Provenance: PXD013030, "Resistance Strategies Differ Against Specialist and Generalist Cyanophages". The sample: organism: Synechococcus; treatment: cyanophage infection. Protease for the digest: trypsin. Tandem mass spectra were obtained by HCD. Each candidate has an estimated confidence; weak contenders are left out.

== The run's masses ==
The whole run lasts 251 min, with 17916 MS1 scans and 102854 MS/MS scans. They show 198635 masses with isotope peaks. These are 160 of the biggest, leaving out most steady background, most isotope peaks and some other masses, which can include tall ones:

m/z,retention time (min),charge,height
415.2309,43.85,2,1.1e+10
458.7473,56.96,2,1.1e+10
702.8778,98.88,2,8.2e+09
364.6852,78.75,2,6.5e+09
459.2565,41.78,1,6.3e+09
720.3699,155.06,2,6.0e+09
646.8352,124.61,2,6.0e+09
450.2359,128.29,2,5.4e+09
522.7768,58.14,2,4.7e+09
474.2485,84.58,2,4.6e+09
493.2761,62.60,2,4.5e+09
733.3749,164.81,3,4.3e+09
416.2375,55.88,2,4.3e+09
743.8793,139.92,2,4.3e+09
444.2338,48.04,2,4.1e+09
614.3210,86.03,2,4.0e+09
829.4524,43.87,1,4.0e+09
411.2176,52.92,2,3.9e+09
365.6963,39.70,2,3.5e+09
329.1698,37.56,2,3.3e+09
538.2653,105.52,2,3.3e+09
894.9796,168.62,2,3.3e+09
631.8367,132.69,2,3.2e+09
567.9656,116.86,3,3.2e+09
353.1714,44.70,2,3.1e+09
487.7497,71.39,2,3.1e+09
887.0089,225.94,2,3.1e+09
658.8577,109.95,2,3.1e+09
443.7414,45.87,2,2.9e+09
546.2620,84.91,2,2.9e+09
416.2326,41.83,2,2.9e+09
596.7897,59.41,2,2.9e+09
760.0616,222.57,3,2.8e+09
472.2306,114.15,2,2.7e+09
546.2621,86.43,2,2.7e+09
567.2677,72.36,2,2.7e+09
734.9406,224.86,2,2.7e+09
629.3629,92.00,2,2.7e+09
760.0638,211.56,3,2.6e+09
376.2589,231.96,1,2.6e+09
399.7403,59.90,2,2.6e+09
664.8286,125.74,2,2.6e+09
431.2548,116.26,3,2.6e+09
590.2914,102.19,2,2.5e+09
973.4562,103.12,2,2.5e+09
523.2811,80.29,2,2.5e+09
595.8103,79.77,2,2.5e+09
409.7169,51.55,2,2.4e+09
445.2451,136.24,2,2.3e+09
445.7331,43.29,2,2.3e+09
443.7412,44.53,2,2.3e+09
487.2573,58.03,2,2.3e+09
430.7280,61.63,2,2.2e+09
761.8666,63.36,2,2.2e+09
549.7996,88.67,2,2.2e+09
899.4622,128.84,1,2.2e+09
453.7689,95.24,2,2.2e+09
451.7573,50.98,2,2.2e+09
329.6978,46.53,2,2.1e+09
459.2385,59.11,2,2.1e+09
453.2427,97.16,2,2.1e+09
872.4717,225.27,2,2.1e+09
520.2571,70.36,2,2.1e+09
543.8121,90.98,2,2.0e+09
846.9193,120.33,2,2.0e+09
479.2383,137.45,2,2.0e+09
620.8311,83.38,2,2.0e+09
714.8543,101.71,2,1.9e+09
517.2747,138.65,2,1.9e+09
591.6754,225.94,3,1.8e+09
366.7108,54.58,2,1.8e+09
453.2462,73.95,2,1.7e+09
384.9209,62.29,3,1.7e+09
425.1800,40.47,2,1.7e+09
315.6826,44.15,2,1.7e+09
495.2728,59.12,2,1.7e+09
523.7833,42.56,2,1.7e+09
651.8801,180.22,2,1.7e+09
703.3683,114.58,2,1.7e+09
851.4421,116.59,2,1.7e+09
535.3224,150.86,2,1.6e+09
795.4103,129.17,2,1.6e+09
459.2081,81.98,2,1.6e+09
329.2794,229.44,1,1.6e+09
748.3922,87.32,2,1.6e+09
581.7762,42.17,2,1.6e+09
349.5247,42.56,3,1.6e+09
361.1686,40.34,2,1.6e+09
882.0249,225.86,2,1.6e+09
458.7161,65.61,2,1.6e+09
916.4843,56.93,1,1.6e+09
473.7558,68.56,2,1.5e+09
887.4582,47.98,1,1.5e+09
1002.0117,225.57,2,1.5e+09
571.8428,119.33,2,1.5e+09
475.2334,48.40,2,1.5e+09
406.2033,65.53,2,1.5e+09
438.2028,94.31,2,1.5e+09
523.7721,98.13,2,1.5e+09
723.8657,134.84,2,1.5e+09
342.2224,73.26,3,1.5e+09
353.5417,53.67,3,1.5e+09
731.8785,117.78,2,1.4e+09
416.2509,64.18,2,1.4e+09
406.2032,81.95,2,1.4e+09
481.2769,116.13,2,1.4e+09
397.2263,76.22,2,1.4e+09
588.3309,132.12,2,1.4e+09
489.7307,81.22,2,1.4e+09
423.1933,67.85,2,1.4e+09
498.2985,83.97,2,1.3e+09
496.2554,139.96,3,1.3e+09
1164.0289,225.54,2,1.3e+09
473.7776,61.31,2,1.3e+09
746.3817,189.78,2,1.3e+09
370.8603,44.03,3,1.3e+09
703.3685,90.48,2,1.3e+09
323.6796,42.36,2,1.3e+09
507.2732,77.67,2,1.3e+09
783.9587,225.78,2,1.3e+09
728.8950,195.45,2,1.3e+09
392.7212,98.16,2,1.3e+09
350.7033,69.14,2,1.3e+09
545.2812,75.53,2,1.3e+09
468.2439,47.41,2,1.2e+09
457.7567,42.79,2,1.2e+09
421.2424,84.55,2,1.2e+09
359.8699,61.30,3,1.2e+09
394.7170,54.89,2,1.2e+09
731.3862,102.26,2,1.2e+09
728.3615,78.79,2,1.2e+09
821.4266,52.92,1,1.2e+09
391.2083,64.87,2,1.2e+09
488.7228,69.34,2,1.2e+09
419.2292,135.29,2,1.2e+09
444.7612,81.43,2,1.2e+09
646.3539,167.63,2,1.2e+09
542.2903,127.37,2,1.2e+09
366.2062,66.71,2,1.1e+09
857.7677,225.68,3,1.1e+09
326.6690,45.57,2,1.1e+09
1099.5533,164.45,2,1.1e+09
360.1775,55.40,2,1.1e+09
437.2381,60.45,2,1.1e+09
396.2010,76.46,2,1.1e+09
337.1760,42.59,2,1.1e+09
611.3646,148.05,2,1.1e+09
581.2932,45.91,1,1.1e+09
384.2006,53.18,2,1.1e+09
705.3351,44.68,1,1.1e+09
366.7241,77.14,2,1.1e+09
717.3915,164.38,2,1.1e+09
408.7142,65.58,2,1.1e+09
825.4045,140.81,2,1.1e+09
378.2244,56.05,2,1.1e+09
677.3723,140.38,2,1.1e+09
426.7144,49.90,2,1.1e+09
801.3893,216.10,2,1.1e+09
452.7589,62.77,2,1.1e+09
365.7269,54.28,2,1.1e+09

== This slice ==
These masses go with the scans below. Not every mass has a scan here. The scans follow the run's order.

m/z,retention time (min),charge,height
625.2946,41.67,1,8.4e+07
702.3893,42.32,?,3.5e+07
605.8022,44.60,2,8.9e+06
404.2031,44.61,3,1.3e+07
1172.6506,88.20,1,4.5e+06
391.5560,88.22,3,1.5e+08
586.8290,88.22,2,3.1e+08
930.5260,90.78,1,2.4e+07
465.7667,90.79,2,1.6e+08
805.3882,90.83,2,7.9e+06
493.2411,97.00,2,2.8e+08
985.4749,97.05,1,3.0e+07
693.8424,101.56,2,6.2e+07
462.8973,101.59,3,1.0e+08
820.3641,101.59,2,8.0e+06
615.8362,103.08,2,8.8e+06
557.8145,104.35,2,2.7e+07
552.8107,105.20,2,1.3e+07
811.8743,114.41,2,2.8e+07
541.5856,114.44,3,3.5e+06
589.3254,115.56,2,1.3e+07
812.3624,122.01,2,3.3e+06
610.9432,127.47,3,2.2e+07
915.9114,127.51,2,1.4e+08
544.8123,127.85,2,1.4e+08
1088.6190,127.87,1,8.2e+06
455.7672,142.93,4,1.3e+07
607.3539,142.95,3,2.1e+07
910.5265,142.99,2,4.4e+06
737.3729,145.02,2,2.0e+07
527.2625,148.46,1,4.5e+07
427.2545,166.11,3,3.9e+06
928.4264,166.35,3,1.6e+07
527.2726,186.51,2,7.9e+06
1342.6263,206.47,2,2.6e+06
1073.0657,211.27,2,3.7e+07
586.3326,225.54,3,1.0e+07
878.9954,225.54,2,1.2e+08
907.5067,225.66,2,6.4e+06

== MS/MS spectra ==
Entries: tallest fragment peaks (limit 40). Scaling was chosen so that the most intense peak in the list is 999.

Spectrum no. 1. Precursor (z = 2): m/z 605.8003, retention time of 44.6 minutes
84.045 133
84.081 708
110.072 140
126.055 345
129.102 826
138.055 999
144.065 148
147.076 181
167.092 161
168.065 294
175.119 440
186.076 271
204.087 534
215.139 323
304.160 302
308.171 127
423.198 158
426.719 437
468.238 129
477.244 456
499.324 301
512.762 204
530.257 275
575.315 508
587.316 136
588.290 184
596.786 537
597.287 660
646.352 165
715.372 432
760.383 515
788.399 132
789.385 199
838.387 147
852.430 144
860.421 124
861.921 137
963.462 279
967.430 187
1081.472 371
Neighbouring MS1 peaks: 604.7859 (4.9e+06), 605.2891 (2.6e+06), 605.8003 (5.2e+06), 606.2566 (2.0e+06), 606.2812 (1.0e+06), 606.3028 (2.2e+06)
Possible sequences:
  WATHGKPEER [99%]
Explained peaks: [(175.119, "y1"), (304.160, "y2"), (530.257, "y4"), (715.372, "y6"), (852.430, "y7"), (426.719, "y7 2+"), (477.244, "y8 2+"), (512.762, "y9 2+"), (468.238, "y8-H2O 2+"), (760.383, "b7-H2O"), (597.287, "precursor-NH3 2+"), (84.045, "imm E-H2O"), (84.081, "imm K-NH3"), (110.072, "imm H")]

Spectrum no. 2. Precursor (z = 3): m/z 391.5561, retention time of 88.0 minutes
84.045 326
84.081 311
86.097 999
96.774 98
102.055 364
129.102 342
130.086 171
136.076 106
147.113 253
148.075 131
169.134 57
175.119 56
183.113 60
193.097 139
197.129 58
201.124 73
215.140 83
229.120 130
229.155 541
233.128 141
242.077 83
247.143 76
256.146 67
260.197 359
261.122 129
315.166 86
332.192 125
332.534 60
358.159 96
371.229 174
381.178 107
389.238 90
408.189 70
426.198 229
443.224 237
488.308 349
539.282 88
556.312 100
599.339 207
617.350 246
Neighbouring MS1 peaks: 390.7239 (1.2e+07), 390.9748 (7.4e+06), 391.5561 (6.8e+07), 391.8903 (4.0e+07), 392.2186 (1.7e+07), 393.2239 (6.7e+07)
Possible sequences:
  KADQLEVELK [99%]
Explained peaks: [(147.113, "y1"), (260.197, "y2"), (389.238, "y3"), (488.308, "y4"), (617.350, "y5"), (315.166, "b3"), (443.224, "b4"), (556.312, "b5"), (129.102, "y1-H2O"), (130.086, "y1-NH3"), (371.229, "y3-H2O"), (599.339, "y5-H2O"), (183.113, "b2-NH3"), (426.198, "b4-NH3"), (539.282, "b5-NH3"), (201.124, "internal-EV-CO"), (229.120, "internal-EV"), (358.159, "internal-EVE"), (84.045, "imm E-H2O"), (84.081, "imm K-NH3"), (86.097, "imm L/I"), (102.055, "imm E")]

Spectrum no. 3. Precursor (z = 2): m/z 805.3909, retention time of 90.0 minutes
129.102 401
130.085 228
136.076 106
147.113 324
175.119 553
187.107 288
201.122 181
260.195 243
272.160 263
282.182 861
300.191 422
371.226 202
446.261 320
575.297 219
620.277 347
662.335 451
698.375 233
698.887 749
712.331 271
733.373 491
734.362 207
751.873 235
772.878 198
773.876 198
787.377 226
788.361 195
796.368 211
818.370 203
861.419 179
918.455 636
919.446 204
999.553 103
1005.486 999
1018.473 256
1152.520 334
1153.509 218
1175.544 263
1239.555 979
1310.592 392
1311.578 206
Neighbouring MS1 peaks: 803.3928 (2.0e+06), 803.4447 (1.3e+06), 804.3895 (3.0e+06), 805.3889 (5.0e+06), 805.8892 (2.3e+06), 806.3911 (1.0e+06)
Possible sequences:
  VSLASM(+15.99)SGQASEGELK [99%]
Explained peaks: [(147.113, "y1"), (260.195, "y2"), (446.261, "y4"), (575.297, "y5"), (662.335, "y6"), (733.373, "y7"), (861.419, "y8"), (918.455, "y9"), (1005.486, "y10"), (1152.520, "y11"), (1239.555, "y12"), (620.277, "y12 2+"), (1310.592, "y13"), (712.331, "y14 2+"), (187.107, "b2"), (300.191, "b3"), (371.226, "b4"), (129.102, "y1-H2O"), (130.085, "y1-NH3"), (282.182, "b3-H2O"), (201.122, "internal-SL"), (272.160, "internal-SLA")]

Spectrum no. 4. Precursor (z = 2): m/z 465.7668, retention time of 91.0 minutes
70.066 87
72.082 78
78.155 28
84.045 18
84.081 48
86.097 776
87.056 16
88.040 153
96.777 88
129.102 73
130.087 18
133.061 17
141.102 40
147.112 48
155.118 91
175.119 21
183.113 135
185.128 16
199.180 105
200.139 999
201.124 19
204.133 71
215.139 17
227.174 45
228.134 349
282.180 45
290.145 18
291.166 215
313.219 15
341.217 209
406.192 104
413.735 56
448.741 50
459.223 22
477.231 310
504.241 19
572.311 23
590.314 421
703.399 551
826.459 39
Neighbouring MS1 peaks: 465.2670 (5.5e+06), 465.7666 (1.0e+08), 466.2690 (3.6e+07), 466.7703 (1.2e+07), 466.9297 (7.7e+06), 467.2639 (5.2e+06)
Possible sequences:
  NLLIADSGK [99%]
Explained peaks: [(147.112, "y1"), (204.133, "y2"), (291.166, "y3"), (406.192, "y4"), (477.231, "y5"), (590.314, "y6"), (703.399, "y7"), (228.134, "b2"), (341.217, "b3"), (129.102, "y1-H2O"), (130.087, "y1-NH3"), (459.223, "y5-H2O"), (87.056, "a1"), (200.139, "a2"), (313.219, "a3"), (185.128, "internal-IA"), (199.180, "internal-LL-CO"), (227.174, "internal-LL"), (84.081, "imm K-NH3"), (86.097, "imm L/I"), (88.040, "imm D")]

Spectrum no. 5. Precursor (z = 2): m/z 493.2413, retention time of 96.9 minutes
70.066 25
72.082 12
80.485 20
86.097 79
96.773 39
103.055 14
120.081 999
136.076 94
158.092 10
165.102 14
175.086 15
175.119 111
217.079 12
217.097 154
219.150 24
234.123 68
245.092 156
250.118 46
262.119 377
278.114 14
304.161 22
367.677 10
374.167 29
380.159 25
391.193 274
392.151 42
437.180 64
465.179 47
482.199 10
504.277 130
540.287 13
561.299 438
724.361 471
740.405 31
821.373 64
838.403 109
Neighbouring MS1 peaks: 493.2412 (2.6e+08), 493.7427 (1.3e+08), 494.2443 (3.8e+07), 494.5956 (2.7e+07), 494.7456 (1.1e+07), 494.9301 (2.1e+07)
Possible sequences:
  FNYGISER [99%]
Explained peaks: [(175.119, "y1"), (304.161, "y2"), (391.193, "y3"), (504.277, "y4"), (561.299, "y5"), (724.361, "y6"), (838.403, "y7"), (262.119, "b2"), (482.199, "b4"), (158.092, "y1-NH3"), (374.167, "y3-NH3"), (821.373, "y7-NH3"), (245.092, "b2-NH3"), (465.179, "b4-NH3"), (234.123, "a2"), (250.118, "internal-NY-CO"), (278.114, "internal-NY"), (86.097, "imm L/I"), (120.081, "imm F"), (136.076, "imm Y")]

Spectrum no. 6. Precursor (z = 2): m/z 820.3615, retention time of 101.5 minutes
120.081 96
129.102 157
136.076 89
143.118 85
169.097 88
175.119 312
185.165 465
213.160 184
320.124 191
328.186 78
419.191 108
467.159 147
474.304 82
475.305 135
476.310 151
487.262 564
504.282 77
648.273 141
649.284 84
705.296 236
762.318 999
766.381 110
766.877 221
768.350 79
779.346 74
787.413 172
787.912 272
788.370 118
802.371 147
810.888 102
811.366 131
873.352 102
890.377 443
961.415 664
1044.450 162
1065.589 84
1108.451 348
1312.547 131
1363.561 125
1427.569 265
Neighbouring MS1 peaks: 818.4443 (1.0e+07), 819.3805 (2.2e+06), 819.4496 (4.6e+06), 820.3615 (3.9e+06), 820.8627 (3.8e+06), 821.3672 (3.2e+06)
Possible sequences:
  VIDGFM(+15.99)AQGGC(+57.02)PN(+0.98)TR [35%]
Explained peaks: [(175.119, "y1"), (648.273, "y5"), (705.296, "y6"), (762.318, "y7"), (890.377, "y8"), (961.415, "y9"), (1108.451, "y10"), (1312.547, "y12"), (1427.569, "y13"), (213.160, "b2"), (328.186, "b3"), (873.352, "y8-NH3"), (1044.450, "y10-CH4SO"), (1363.561, "y13-CH4SO"), (185.165, "a2"), (811.366, "precursor-H2O 2+"), (320.124, "internal-DGF"), (467.159, "internal-DGFM(+15.99)"), (120.081, "imm F")]

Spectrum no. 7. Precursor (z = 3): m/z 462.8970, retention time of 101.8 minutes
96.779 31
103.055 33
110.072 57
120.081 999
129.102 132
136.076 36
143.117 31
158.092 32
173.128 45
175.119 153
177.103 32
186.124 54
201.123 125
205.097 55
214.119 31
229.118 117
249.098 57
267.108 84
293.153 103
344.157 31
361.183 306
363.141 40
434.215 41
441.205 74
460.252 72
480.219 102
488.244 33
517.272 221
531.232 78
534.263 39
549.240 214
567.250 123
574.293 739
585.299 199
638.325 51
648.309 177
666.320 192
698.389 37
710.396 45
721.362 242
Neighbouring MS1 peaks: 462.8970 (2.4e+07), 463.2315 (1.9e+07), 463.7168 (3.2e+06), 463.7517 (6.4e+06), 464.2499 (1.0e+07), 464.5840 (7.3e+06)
Possible sequences:
  EHGGVSVFGGVGER [99%]
Explained peaks: [(175.119, "y1"), (361.183, "y3"), (460.252, "y4"), (517.272, "y5"), (574.293, "y6"), (721.362, "y7"), (267.108, "b2"), (480.219, "b5"), (567.250, "b6"), (666.320, "b7"), (158.092, "y1-NH3"), (344.157, "y3-NH3"), (249.098, "b2-H2O"), (363.141, "b4-H2O"), (549.240, "b6-H2O"), (648.309, "b7-H2O"), (638.325, "a7"), (177.103, "internal-FG-CO"), (205.097, "internal-FG"), (214.119, "internal-GGV"), (110.072, "imm H"), (120.081, "imm F")]

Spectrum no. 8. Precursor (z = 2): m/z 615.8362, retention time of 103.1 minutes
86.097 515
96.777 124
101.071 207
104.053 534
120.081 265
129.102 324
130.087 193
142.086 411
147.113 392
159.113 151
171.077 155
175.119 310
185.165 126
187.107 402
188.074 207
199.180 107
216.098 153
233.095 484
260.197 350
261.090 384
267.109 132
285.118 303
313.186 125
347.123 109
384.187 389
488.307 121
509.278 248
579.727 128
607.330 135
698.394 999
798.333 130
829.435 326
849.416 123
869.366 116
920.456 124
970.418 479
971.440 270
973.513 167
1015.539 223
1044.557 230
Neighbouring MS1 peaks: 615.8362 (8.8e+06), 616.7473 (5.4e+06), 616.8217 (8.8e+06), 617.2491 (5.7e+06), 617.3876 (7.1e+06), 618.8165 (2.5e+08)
Against scan 2, this peptide measures about 58.01 Da heavier. The peaks in common include that scan's y1, y2 and y4.
Possible sequences:
  K(+58.01)ADQLEVELK [75%]
Explained peaks: [(147.113, "y1"), (260.197, "y2"), (488.307, "y4"), (973.513, "y8"), (1044.557, "y9"), (129.102, "y1-H2O"), (130.087, "y1-NH3"), (159.113, "a1"), (86.097, "imm L/I"), (101.071, "imm Q")]

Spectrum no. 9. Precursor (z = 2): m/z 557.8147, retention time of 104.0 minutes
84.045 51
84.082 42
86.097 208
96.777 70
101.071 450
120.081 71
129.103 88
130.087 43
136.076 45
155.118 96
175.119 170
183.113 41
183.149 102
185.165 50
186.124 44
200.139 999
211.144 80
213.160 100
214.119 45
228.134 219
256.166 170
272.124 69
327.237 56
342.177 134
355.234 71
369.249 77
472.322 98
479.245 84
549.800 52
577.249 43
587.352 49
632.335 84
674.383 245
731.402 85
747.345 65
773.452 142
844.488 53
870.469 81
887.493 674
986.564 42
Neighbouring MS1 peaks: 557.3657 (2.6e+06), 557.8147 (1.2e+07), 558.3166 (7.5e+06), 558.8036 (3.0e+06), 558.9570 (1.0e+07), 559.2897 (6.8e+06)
Possible sequences:
  (+57.02)-AVNVSDVVVR [85%]
Explained peaks: [(175.119, "y1"), (472.322, "y4"), (587.352, "y5"), (674.383, "y6"), (773.452, "y7"), (887.493, "y8"), (986.564, "y9"), (228.134, "b2"), (342.177, "b3"), (870.469, "y8-NH3"), (101.071, "a1"), (200.139, "a2"), (186.124, "internal-VN-CO"), (214.119, "internal-VN")]

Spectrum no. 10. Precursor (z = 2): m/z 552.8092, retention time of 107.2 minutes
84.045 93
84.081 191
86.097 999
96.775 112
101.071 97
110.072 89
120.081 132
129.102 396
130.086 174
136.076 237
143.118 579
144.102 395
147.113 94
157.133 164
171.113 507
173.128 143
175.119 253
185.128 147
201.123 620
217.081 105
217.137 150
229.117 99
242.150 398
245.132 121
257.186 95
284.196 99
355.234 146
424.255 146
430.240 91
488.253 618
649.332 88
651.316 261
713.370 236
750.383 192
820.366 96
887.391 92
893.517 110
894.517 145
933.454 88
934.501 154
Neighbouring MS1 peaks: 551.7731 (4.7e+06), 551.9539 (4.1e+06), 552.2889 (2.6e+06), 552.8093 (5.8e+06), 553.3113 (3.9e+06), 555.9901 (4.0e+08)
Possible sequences:
  AVALVYPPM(+15.99)K [99%]
Explained peaks: [(147.113, "y1"), (488.253, "y4"), (651.316, "y5"), (750.383, "y6"), (934.501, "y8"), (171.113, "b2"), (242.150, "b3"), (355.234, "b4"), (129.102, "y1-H2O"), (130.086, "y1-NH3"), (424.255, "y4-CH4SO"), (143.118, "a2"), (157.133, "internal-AL-CO"), (185.128, "internal-AL"), (284.196, "internal-VAL"), (84.081, "imm K-NH3"), (86.097, "imm L/I"), (136.076, "imm Y")]

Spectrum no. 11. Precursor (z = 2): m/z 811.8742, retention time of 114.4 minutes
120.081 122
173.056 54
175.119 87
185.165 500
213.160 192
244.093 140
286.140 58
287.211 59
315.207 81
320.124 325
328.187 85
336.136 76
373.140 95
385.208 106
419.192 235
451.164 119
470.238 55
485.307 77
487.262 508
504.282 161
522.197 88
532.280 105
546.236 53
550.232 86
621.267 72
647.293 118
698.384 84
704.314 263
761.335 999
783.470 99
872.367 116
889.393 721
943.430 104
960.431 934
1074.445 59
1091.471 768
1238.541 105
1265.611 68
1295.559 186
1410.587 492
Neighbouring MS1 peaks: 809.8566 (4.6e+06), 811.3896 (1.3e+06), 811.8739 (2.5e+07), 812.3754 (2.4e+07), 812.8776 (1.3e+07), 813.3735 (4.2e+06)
Possible sequences:
  VIDGFMAQGGC(+57.02)PNTR [99%]
Explained peaks: [(175.119, "y1"), (487.262, "y4"), (647.293, "y5"), (704.314, "y6"), (761.335, "y7"), (889.393, "y8"), (960.431, "y9"), (1091.471, "y10"), (546.236, "y10 2+"), (1238.541, "y11"), (1295.559, "y12"), (1410.587, "y13"), (213.160, "b2"), (328.187, "b3"), (385.208, "b4"), (532.280, "b5"), (470.238, "y4-NH3"), (872.367, "y8-NH3"), (1074.445, "y10-NH3"), (185.165, "a2"), (504.282, "a5"), (173.056, "internal-DG"), (286.140, "internal-IDG"), (320.124, "internal-DGF"), (336.136, "internal-GFM"), (451.164, "internal-DGFM"), (120.081, "imm F")]

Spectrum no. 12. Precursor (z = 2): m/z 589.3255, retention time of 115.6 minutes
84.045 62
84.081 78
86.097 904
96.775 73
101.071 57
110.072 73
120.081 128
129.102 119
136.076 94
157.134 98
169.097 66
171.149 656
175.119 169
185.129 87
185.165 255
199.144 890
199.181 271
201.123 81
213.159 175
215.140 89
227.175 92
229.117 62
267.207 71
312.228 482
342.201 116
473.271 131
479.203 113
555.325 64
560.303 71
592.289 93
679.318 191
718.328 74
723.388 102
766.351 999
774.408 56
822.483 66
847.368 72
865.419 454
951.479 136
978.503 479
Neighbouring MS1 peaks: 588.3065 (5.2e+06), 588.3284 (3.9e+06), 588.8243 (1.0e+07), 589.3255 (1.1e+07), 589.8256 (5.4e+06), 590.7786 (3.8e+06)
Possible sequences:
  VVLVSSLC(+57.02)SGR isolated at M+1 [99%]
Explained peaks: [(175.119, "y1"), (479.203, "y4"), (592.289, "y5"), (679.318, "y6"), (766.351, "y7"), (865.419, "y8"), (978.503, "y9"), (199.144, "b2"), (312.228, "b3"), (171.149, "a2"), (185.165, "internal-VL-CO"), (201.123, "internal-SL"), (213.159, "internal-VL"), (86.097, "imm L/I")]

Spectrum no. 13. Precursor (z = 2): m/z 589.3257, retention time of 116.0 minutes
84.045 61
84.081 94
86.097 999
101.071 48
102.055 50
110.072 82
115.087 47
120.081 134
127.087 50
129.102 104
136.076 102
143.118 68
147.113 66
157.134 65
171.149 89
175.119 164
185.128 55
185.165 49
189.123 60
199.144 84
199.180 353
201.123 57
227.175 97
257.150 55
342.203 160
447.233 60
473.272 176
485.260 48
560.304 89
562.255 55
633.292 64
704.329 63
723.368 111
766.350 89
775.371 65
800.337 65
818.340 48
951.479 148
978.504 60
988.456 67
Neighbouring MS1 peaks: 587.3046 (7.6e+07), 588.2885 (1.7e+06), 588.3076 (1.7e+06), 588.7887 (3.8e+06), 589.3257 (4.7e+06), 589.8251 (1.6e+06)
Possible sequences:
  VVLVSSLC(+57.02)SGR isolated at M+1 [35%]
Explained peaks: [(175.119, "y1"), (766.350, "y7"), (978.504, "y9"), (199.144, "b2"), (171.149, "a2"), (86.097, "imm L/I")]

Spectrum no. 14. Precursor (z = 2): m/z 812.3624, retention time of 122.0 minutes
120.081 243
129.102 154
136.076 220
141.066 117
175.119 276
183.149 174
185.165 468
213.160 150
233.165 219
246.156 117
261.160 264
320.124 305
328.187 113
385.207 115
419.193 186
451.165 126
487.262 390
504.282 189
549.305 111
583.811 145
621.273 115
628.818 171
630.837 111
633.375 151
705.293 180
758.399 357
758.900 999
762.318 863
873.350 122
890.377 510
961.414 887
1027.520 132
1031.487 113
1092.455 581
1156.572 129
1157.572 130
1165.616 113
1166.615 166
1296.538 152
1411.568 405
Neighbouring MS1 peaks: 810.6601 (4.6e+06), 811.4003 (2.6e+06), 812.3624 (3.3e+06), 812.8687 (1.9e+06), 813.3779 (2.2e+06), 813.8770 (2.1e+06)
Possible sequences: none found

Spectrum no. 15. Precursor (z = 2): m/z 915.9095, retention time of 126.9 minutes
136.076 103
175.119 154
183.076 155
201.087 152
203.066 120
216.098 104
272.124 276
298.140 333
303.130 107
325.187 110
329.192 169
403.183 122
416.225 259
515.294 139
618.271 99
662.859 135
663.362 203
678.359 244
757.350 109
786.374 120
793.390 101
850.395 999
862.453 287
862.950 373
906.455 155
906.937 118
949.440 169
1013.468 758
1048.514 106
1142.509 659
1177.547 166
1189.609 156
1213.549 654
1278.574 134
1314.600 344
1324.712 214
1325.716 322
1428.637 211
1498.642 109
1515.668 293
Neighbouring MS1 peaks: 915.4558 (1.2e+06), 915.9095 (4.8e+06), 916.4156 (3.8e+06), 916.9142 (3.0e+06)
Possible sequences:
  DSISNTAEYGDYVSGPR [99%]
Explained peaks: [(175.119, "y1"), (329.192, "y3"), (416.225, "y4"), (515.294, "y5"), (678.359, "y6"), (793.390, "y7"), (1013.468, "y9"), (1142.509, "y10"), (1213.549, "y11"), (1314.600, "y12"), (1428.637, "y13"), (1515.668, "y14"), (203.066, "b2"), (403.183, "b4"), (618.271, "b6"), (1498.642, "y14-NH3"), (298.140, "b3-H2O"), (183.076, "internal-AE-H2O"), (201.087, "internal-AE"), (216.098, "internal-NT"), (303.130, "internal-SNT"), (136.076, "imm Y")]

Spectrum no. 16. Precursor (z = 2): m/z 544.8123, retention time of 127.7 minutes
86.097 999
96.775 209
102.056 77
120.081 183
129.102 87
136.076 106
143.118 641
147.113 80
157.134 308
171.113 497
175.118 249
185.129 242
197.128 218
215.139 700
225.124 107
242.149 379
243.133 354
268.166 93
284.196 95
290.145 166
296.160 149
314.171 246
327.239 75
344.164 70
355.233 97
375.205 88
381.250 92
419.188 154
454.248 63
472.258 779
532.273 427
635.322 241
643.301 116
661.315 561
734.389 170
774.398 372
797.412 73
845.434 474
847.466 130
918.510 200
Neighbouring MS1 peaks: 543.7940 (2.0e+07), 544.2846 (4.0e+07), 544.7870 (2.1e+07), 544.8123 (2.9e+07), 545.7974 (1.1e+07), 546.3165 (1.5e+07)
Relative to scan 10, this peptide measures about 15.99 Da lighter. The peaks in common include scan 10's b2, b3, b4 and y1. Moved by the same mass: scan 10's y4 to 472.258, y5 to 635.322, y6 to 734.389, y8 to 918.510.
Possible sequences:
  AVALVYPPMK [99%]
Explained peaks: [(147.113, "y1"), (375.205, "y3"), (472.258, "y4"), (635.322, "y5"), (734.389, "y6"), (847.466, "y7"), (918.510, "y8"), (171.113, "b2"), (242.149, "b3"), (355.233, "b4"), (129.102, "y1-H2O"), (454.248, "y4-H2O"), (143.118, "a2"), (327.239, "a4"), (157.134, "internal-AL-CO"), (185.129, "internal-AL"), (284.196, "internal-VAL"), (86.097, "imm L/I"), (136.076, "imm Y")]

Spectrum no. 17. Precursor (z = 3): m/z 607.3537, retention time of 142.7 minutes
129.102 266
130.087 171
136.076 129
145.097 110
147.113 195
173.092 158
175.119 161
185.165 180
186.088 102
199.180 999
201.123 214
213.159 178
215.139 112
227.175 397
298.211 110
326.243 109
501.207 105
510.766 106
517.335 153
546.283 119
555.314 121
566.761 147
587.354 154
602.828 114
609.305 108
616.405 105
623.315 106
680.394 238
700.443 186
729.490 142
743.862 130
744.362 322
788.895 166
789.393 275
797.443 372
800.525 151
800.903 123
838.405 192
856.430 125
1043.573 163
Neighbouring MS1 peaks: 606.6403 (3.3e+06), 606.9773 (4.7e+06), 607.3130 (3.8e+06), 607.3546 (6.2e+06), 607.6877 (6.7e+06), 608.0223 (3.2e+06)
Possible sequences:
  LIAYHEVGHALVGTLVK [65%]
  LIAYHEVGHAIVGTLVK [35%]
These differ only by I and L, which have the same mass.
Explained peaks, assuming the first: [(147.113, "y1"), (517.335, "y5"), (616.405, "y6"), (729.490, "y7"), (800.525, "y8"), (680.394, "y13 2+"), (797.443, "y15 2+"), (227.175, "b2"), (298.211, "b3"), (510.766, "b9 2+"), (546.283, "b10 2+"), (602.828, "b11 2+"), (129.102, "y1-H2O"), (130.087, "y1-NH3"), (199.180, "a2"), (185.165, "internal-LV-CO"), (213.159, "internal-LV"), (215.139, "internal-TL"), (501.207, "internal-AYHE"), (136.076, "imm Y")]

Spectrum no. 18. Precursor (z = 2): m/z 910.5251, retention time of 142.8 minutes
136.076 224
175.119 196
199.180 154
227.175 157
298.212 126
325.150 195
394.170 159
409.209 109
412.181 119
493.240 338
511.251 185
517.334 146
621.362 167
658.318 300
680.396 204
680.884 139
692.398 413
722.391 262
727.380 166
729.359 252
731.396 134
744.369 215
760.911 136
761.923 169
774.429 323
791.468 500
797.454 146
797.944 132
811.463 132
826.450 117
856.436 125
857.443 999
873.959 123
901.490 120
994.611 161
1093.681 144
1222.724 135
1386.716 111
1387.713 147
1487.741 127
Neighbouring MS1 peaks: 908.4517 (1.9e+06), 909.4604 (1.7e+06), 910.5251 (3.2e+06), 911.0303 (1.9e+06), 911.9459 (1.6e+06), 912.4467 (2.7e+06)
Possible sequences:
  LIAYHEVGHALVGTLVK [65%]
  LIAYHEVGHAIVGTLVK [35%]
These differ only by I and L, which have the same mass.
Explained peaks, assuming the first: [(517.334, "y5"), (994.611, "y10"), (1093.681, "y11"), (1222.724, "y12"), (680.396, "y13 2+"), (761.923, "y14 2+"), (797.454, "y15 2+"), (227.175, "b2"), (298.212, "b3"), (727.380, "b6"), (826.450, "b7"), (680.884, "b13 2+"), (731.396, "b14 2+"), (722.391, "b14-H2O 2+"), (199.180, "a2"), (136.076, "imm Y")]

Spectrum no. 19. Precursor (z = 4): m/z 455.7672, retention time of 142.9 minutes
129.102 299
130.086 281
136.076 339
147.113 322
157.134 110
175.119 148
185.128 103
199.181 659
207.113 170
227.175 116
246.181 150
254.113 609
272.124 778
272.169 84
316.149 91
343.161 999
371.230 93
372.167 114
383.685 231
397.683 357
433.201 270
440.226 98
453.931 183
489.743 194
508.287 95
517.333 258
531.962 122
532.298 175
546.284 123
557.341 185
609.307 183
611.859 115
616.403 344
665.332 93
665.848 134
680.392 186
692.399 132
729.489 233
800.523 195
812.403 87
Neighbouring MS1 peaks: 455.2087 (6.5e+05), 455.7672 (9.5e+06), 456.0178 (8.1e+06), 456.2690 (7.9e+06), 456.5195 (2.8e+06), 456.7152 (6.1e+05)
Possible sequences:
  LIAYHEVGHALVGTLVK [65%]
  LIAYHEVGHAIVGTLVK [35%]
These differ only by I and L, which have the same mass.
Explained peaks, assuming the first: [(147.113, "y1"), (246.181, "y2"), (517.333, "y5"), (616.403, "y6"), (729.489, "y7"), (800.523, "y8"), (611.859, "y12 2+"), (680.392, "y13 2+"), (453.931, "y13 3+"), (508.287, "y14 3+"), (531.962, "y15 3+"), (227.175, "b2"), (546.284, "b10 2+"), (129.102, "y1-H2O"), (130.086, "y1-NH3"), (199.181, "a2"), (371.230, "internal-LVGT"), (372.167, "internal-AYH"), (136.076, "imm Y"), (532.298, "y15 3+ iso1")]

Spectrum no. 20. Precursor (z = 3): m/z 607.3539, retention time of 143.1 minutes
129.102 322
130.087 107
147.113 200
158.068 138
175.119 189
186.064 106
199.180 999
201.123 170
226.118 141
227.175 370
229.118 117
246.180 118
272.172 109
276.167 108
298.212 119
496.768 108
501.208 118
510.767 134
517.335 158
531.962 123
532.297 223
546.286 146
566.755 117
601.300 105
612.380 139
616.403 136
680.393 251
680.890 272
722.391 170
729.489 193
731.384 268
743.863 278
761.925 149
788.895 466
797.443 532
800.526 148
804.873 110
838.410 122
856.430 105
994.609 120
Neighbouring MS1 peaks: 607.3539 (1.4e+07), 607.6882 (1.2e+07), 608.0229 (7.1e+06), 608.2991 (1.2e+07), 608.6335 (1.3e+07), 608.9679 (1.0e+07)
Possible sequences:
  LIAYHEVGHALVGTLVK [65%]
  LIAYHEVGHAIVGTLVK [35%]
These differ only by I and L, which have the same mass.
Explained peaks, assuming the first: [(147.113, "y1"), (246.180, "y2"), (517.335, "y5"), (616.403, "y6"), (729.489, "y7"), (800.526, "y8"), (994.609, "y10"), (680.393, "y13 2+"), (761.925, "y14 2+"), (797.443, "y15 2+"), (531.962, "y15 3+"), (227.175, "b2"), (298.212, "b3"), (510.767, "b9 2+"), (546.286, "b10 2+"), (129.102, "y1-H2O"), (130.087, "y1-NH3"), (722.391, "b14-H2O 2+"), (199.180, "a2"), (201.123, "internal-EV-CO"), (229.118, "internal-EV"), (501.208, "internal-AYHE"), (532.297, "y15 3+ iso1"), (680.890, "y13 2+ iso1")]

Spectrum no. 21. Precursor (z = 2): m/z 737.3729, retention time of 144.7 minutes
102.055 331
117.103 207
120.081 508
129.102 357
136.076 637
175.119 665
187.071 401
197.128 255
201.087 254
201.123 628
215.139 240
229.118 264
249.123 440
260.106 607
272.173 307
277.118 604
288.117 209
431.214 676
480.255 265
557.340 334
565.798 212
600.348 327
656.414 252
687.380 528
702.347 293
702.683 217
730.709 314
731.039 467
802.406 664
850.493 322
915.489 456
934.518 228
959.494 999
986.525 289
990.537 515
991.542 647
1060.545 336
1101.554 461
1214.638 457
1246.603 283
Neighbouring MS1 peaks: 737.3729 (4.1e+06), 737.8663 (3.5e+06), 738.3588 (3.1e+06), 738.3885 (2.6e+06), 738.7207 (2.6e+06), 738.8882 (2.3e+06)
Possible sequences:
  VC(+57.02)LDAVESP(+15.99)AAIGR [70%]
Explained peaks: [(175.119, "y1"), (600.348, "y6"), (687.380, "y7"), (915.489, "y9"), (986.525, "y10"), (1101.554, "y11"), (1214.638, "y12"), (260.106, "b2"), (102.055, "imm E")]

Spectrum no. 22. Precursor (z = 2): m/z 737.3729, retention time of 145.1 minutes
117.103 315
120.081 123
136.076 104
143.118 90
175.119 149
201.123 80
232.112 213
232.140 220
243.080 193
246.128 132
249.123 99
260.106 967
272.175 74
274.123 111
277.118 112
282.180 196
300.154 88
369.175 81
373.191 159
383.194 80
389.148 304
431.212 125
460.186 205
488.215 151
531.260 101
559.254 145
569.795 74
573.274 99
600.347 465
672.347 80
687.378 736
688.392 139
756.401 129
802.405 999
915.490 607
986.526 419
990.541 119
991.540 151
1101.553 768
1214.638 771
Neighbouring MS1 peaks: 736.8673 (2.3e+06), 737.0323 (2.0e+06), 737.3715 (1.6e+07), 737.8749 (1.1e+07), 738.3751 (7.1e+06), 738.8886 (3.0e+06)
Possible sequences:
  VC(+57.02)LDAVESP(+15.99)AAIGR [70%]
Explained peaks: [(175.119, "y1"), (232.140, "y2"), (600.347, "y6"), (687.378, "y7"), (915.490, "y9"), (986.526, "y10"), (1101.553, "y11"), (1214.638, "y12"), (260.106, "b2"), (373.191, "b3"), (488.215, "b4"), (559.254, "b5"), (232.112, "a2"), (531.260, "a5"), (246.128, "internal-C(+57.02)L-CO"), (274.123, "internal-C(+57.02)L"), (300.154, "internal-LDA"), (389.148, "internal-C(+57.02)LD"), (460.186, "internal-C(+57.02)LDA")]

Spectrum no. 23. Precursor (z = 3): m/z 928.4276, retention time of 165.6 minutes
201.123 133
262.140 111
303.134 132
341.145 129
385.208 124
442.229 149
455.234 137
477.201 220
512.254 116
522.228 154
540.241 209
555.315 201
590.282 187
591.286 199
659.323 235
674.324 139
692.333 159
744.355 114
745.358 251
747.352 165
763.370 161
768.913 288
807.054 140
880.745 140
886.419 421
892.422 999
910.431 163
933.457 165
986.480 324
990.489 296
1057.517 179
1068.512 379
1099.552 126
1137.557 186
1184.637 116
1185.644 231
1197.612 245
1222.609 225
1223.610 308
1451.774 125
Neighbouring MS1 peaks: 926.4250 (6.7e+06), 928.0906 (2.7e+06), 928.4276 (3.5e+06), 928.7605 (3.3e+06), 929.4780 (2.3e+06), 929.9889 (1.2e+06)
Possible sequences:
  QAM(+15.99)AEAQARGENFSHFGPEANIFDK isolated at M+2 [40%]
  QAM(+15.99)AEAQARGEN(+0.98)FSHFGPEANIFDK isolated at M+1 [10%]
The extra dalton could be deamidation or an isotope peak.
Explained peaks, assuming the first: [(262.140, "y2"), (933.457, "y8"), (990.489, "y9"), (1137.557, "y10")]

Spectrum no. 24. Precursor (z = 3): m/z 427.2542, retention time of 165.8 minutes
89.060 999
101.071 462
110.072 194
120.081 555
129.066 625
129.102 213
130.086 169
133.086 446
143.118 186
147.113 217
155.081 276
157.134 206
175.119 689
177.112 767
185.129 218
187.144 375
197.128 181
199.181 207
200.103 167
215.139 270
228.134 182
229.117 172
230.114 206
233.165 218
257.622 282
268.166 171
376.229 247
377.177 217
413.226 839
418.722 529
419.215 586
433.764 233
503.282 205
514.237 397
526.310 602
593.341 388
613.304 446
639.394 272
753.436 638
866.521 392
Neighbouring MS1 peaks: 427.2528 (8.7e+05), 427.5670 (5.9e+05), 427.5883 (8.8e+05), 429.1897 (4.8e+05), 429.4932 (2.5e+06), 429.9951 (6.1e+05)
Possible sequences:
  AGATLLNLITHR [99%]
Explained peaks: [(175.119, "y1"), (413.226, "y3"), (526.310, "y4"), (639.394, "y5"), (753.436, "y6"), (866.521, "y7"), (433.764, "y7 2+"), (129.066, "b2"), (200.103, "b3"), (101.071, "a2"), (230.114, "internal-GAT"), (110.072, "imm H")]

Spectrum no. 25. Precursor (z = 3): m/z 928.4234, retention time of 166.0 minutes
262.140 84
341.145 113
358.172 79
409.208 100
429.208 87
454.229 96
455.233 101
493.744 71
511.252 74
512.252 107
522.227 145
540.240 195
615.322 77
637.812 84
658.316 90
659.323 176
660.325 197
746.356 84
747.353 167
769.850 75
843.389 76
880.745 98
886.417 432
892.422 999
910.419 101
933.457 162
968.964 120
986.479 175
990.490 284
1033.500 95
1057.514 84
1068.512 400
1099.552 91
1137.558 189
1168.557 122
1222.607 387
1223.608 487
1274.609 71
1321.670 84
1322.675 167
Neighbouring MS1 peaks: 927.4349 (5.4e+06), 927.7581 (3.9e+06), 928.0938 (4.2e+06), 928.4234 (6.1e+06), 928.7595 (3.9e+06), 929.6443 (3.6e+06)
Possible sequences:
  QAM(+15.99)AEAQARGEN(+0.98)FSHFGPEANIFDK isolated at M+1 [60%]
  QAM(+15.99)AEAQ(+0.98)ARGENFSHFGPEANIFDK isolated at M+1 [20%]
  Q(+0.98)AM(+15.99)AEAQARGENFSHFGPEANIFDK isolated at M+1 [5%]
Explained peaks, assuming the first: [(262.140, "y2"), (409.208, "y3"), (990.490, "y9"), (1137.558, "y10"), (1274.609, "y11"), (637.812, "y11 2+"), (746.356, "y13-NH3 2+")]

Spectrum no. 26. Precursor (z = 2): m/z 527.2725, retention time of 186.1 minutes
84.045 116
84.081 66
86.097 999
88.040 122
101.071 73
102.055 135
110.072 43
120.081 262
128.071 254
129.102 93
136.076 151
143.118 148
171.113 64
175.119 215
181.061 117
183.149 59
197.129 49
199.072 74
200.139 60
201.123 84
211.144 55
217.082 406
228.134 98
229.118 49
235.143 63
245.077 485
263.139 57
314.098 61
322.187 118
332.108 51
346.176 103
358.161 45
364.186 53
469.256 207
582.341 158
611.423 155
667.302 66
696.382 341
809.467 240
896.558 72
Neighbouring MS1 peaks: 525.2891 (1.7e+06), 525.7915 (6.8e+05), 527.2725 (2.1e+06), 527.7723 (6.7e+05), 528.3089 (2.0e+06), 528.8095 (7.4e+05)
Possible sequences:
  DELNLFFR [99%]
Explained peaks: [(175.119, "y1"), (322.187, "y2"), (469.256, "y3"), (582.341, "y4"), (696.382, "y5"), (809.467, "y6"), (245.077, "b2"), (358.161, "b3"), (88.040, "a1"), (217.082, "a2"), (200.139, "internal-LN-CO"), (228.134, "internal-LN"), (84.045, "imm E-H2O"), (86.097, "imm L/I"), (102.055, "imm E"), (120.081, "imm F")]

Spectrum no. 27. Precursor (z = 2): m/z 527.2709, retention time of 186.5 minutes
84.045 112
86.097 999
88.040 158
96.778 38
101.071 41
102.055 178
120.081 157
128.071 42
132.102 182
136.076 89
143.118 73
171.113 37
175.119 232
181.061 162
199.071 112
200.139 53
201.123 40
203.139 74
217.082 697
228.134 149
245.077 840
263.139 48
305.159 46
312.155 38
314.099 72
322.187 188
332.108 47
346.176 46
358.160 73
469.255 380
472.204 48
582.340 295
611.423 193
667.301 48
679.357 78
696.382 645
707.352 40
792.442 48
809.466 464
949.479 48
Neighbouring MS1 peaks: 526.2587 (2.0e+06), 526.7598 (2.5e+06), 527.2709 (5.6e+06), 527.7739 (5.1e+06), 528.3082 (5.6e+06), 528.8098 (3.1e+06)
Same precursor as scan 26 and at about the same time. Shared peaks include scan 26's b2, b3, y1, y2, y3, y4, y5 and y6.
Possible sequences:
  DELNLFFR [99%]
Explained peaks: [(175.119, "y1"), (322.187, "y2"), (469.255, "y3"), (582.340, "y4"), (696.382, "y5"), (809.466, "y6"), (245.077, "b2"), (358.160, "b3"), (472.204, "b4"), (305.159, "y2-NH3"), (679.357, "y5-NH3"), (792.442, "y6-NH3"), (88.040, "a1"), (217.082, "a2"), (200.139, "internal-LN-CO"), (228.134, "internal-LN"), (84.045, "imm E-H2O"), (86.097, "imm L/I"), (102.055, "imm E"), (120.081, "imm F")]

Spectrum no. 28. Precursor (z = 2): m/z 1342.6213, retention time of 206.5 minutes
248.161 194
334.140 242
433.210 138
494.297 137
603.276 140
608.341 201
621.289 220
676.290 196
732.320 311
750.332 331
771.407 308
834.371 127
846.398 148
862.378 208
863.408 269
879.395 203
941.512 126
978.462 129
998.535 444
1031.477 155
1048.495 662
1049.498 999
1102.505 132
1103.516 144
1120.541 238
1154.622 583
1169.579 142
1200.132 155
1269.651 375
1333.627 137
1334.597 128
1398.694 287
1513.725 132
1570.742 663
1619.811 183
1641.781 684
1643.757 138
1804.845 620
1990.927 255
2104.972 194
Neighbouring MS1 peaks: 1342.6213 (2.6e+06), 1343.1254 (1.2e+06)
Possible sequences:
  YSTVQNWYAGDEDGVGGIYNFVTK isolated at M+1 [99%]
Explained peaks: [(248.161, "y2"), (494.297, "y4"), (608.341, "y5"), (771.407, "y6"), (941.512, "y8"), (998.535, "y9"), (1154.622, "y11"), (1269.651, "y12"), (1398.694, "y13"), (1513.725, "y14"), (1570.742, "y15"), (1641.781, "y16"), (1804.845, "y17"), (1990.927, "y18"), (2104.972, "y19"), (879.395, "b7"), (334.140, "b3-H2O"), (433.210, "b4-H2O"), (676.290, "b6-NH3"), (862.378, "b7-NH3")]

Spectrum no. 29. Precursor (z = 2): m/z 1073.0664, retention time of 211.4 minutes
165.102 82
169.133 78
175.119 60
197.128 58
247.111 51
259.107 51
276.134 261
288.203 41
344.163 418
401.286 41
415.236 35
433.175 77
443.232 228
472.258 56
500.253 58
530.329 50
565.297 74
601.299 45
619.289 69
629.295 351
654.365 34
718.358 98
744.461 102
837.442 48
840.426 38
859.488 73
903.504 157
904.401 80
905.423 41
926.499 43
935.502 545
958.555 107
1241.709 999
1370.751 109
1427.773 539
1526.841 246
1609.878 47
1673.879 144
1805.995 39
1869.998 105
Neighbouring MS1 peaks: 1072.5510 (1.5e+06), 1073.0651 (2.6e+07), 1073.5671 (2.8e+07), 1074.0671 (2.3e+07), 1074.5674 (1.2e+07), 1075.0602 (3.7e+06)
Possible sequences:
  FQPVM(+15.99)VGEPSVVDT(+27.99)IEILK [30%]
Explained peaks: [(744.461, "y6"), (859.488, "y7"), (958.555, "y8"), (1241.709, "y11"), (1370.751, "y12"), (1427.773, "y13"), (1526.841, "y14"), (1673.879, "y15"), (837.442, "y15 2+"), (1869.998, "y17"), (935.502, "y17 2+"), (276.134, "b2"), (472.258, "b4"), (619.289, "b5"), (718.358, "b6"), (1609.878, "y15-CH4SO"), (1805.995, "y17-CH4SO"), (903.504, "y17-CH4SO 2+"), (926.499, "y17-H2O 2+"), (259.107, "b2-NH3"), (654.365, "b6-CH4SO"), (840.426, "b8-CH4SO"), (169.133, "internal-PV-CO"), (197.128, "internal-PV"), (247.111, "internal-VM(+15.99)"), (344.163, "internal-PVM(+15.99)"), (433.175, "internal-M(+15.99)VGE"), (443.232, "internal-PVM(+15.99)V"), (500.253, "internal-PVM(+15.99)VG")]

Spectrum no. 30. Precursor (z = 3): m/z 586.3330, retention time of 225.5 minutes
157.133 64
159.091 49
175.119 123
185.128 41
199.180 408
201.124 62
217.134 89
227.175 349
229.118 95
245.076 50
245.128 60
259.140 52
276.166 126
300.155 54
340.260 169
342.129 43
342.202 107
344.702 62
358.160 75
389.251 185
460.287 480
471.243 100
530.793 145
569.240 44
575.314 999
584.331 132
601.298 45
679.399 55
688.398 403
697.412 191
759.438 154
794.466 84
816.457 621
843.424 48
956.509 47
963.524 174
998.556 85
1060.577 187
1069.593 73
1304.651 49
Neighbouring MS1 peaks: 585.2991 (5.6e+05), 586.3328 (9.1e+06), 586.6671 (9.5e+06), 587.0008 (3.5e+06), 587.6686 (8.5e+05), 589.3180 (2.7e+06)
Possible sequences:
  LLLLDEPFGALDALTR [99%]
Explained peaks: [(175.119, "y1"), (276.166, "y2"), (389.251, "y3"), (460.287, "y4"), (575.314, "y5"), (688.398, "y6"), (344.702, "y6 2+"), (759.438, "y7"), (816.457, "y8"), (963.524, "y9"), (1060.577, "y10"), (530.793, "y10 2+"), (1304.651, "y12"), (227.175, "b2"), (340.260, "b3"), (697.412, "b6"), (794.466, "b7"), (998.556, "b9"), (1069.593, "b10"), (259.140, "y2-NH3"), (679.399, "b6-H2O"), (199.180, "a2"), (157.133, "internal-AL-CO"), (185.128, "internal-AL"), (201.124, "internal-LD-CO"), (217.134, "internal-PF-CO"), (229.118, "internal-LD"), (245.076, "internal-DE"), (245.128, "internal-PF"), (300.155, "internal-ALD"), (342.129, "internal-DEP"), (342.202, "internal-LLD"), (358.160, "internal-LDE"), (471.243, "internal-LLDE"), (601.298, "internal-PFGALD")]

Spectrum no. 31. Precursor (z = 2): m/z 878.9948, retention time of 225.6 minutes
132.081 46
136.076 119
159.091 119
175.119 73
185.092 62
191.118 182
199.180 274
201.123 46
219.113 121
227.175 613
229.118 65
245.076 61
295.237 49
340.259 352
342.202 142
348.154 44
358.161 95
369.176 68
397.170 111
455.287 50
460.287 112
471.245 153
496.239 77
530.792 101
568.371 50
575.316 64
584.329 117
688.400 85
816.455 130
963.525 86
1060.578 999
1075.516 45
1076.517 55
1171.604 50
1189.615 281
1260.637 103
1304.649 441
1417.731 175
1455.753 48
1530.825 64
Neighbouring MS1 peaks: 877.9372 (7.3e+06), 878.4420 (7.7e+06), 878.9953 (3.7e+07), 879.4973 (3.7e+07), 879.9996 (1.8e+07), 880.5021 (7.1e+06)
Same neutral mass as scan 30, in a different charge state and at about the same time. Recurring here: scan 30's y4, y5, y6, y8, y9, y10, y10 2+ and y12.
Possible sequences:
  LLLLDEPFGALDALTR [99%]
Explained peaks: [(175.119, "y1"), (460.287, "y4"), (575.316, "y5"), (688.400, "y6"), (816.455, "y8"), (963.525, "y9"), (1060.578, "y10"), (530.792, "y10 2+"), (1189.615, "y11"), (1304.649, "y12"), (1417.731, "y13"), (1530.825, "y14"), (227.175, "b2"), (340.259, "b3"), (568.371, "b5"), (1171.604, "y11-H2O"), (199.180, "a2"), (201.123, "internal-LD-CO"), (229.118, "internal-LD"), (245.076, "internal-DE"), (342.202, "internal-LLD"), (358.161, "internal-LDE"), (455.287, "internal-LLLD"), (471.245, "internal-LLDE")]

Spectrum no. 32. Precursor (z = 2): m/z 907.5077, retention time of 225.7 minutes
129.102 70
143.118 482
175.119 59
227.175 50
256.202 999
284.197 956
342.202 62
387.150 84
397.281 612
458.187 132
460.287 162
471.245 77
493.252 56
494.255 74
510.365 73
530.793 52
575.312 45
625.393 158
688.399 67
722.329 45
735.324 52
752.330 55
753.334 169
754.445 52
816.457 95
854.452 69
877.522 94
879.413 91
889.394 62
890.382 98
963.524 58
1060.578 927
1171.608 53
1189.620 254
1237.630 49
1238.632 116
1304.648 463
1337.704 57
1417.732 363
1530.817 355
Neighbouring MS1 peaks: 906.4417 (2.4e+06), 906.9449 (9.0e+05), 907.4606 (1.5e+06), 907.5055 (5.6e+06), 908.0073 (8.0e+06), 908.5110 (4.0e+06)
Relative to scan 30, this peptide measures about 57.02 Da heavier. The peaks in common include that scan's y4, y5, y6, y8, y9, y10, y10 2+ and y12. Shifted by that mass: scan 30's b2 to 284.197, b3 to 397.281.
Possible sequences:
  (+57.02)-LLLLDEPFGALDALTR [70%]
Explained peaks: [(175.119, "y1"), (460.287, "y4"), (575.312, "y5"), (688.399, "y6"), (816.457, "y8"), (963.524, "y9"), (1060.578, "y10"), (530.793, "y10 2+"), (1189.620, "y11"), (1304.648, "y12"), (1417.732, "y13"), (1530.817, "y14"), (284.197, "b2"), (397.281, "b3"), (510.365, "b4"), (625.393, "b5"), (1171.608, "y11-H2O"), (143.118, "a1"), (256.202, "a2"), (227.175, "internal-LL"), (342.202, "internal-LLD"), (471.245, "internal-LLDE")]

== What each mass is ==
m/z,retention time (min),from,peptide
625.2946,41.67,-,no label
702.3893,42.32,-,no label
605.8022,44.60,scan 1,WATHGKPEER
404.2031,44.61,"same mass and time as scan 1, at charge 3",WATHGKPEER
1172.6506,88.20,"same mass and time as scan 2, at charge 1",KADQLEVELK
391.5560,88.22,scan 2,KADQLEVELK
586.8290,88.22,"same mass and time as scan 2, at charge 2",KADQLEVELK
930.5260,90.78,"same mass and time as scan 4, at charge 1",NLLIADSGK
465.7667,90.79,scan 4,NLLIADSGK
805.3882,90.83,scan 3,VSLASM(+15.99)SGQASEGELK
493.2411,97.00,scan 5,FNYGISER
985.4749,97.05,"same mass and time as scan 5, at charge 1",FNYGISER
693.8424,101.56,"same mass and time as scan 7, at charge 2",EHGGVSVFGGVGER
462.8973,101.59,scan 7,EHGGVSVFGGVGER
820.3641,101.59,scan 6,VIDGFM(+15.99)AQGGC(+57.02)PN(+0.98)TR (only a guess)
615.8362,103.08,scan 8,K(+58.01)ADQLEVELK (uncertain)
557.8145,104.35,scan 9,(+57.02)-AVNVSDVVVR
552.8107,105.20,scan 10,AVALVYPPM(+15.99)K
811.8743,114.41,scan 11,VIDGFMAQGGC(+57.02)PNTR
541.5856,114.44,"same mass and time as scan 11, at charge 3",VIDGFMAQGGC(+57.02)PNTR
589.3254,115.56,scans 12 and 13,VVLVSSLC(+57.02)SGR isolated at M+1
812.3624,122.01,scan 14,no label
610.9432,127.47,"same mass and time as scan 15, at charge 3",DSISNTAEYGDYVSGPR
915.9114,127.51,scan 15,DSISNTAEYGDYVSGPR
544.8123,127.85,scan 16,AVALVYPPMK
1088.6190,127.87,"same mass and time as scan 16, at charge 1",AVALVYPPMK
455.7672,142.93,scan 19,LIAYHEVGHALVGTLVK (I or L uncertain)
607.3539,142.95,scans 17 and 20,LIAYHEVGHALVGTLVK (I or L uncertain)
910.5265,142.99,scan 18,LIAYHEVGHALVGTLVK (I or L uncertain)
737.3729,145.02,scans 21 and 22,VC(+57.02)LDAVESP(+15.99)AAIGR (uncertain)
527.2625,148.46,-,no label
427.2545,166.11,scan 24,AGATLLNLITHR
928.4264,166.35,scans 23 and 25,QAM(+15.99)AEAQARGEN(+0.98)FSHFGPEANIFDK isolated at M+1 (uncertain)
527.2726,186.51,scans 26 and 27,DELNLFFR
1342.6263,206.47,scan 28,YSTVQNWYAGDEDGVGGIYNFVTK isolated at M+1
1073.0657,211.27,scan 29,FQPVM(+15.99)VGEPSVVDT(+27.99)IEILK (only a guess)
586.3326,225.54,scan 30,LLLLDEPFGALDALTR
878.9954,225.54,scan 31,LLLLDEPFGALDALTR
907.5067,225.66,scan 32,(+57.02)-LLLLDEPFGALDALTR (uncertain)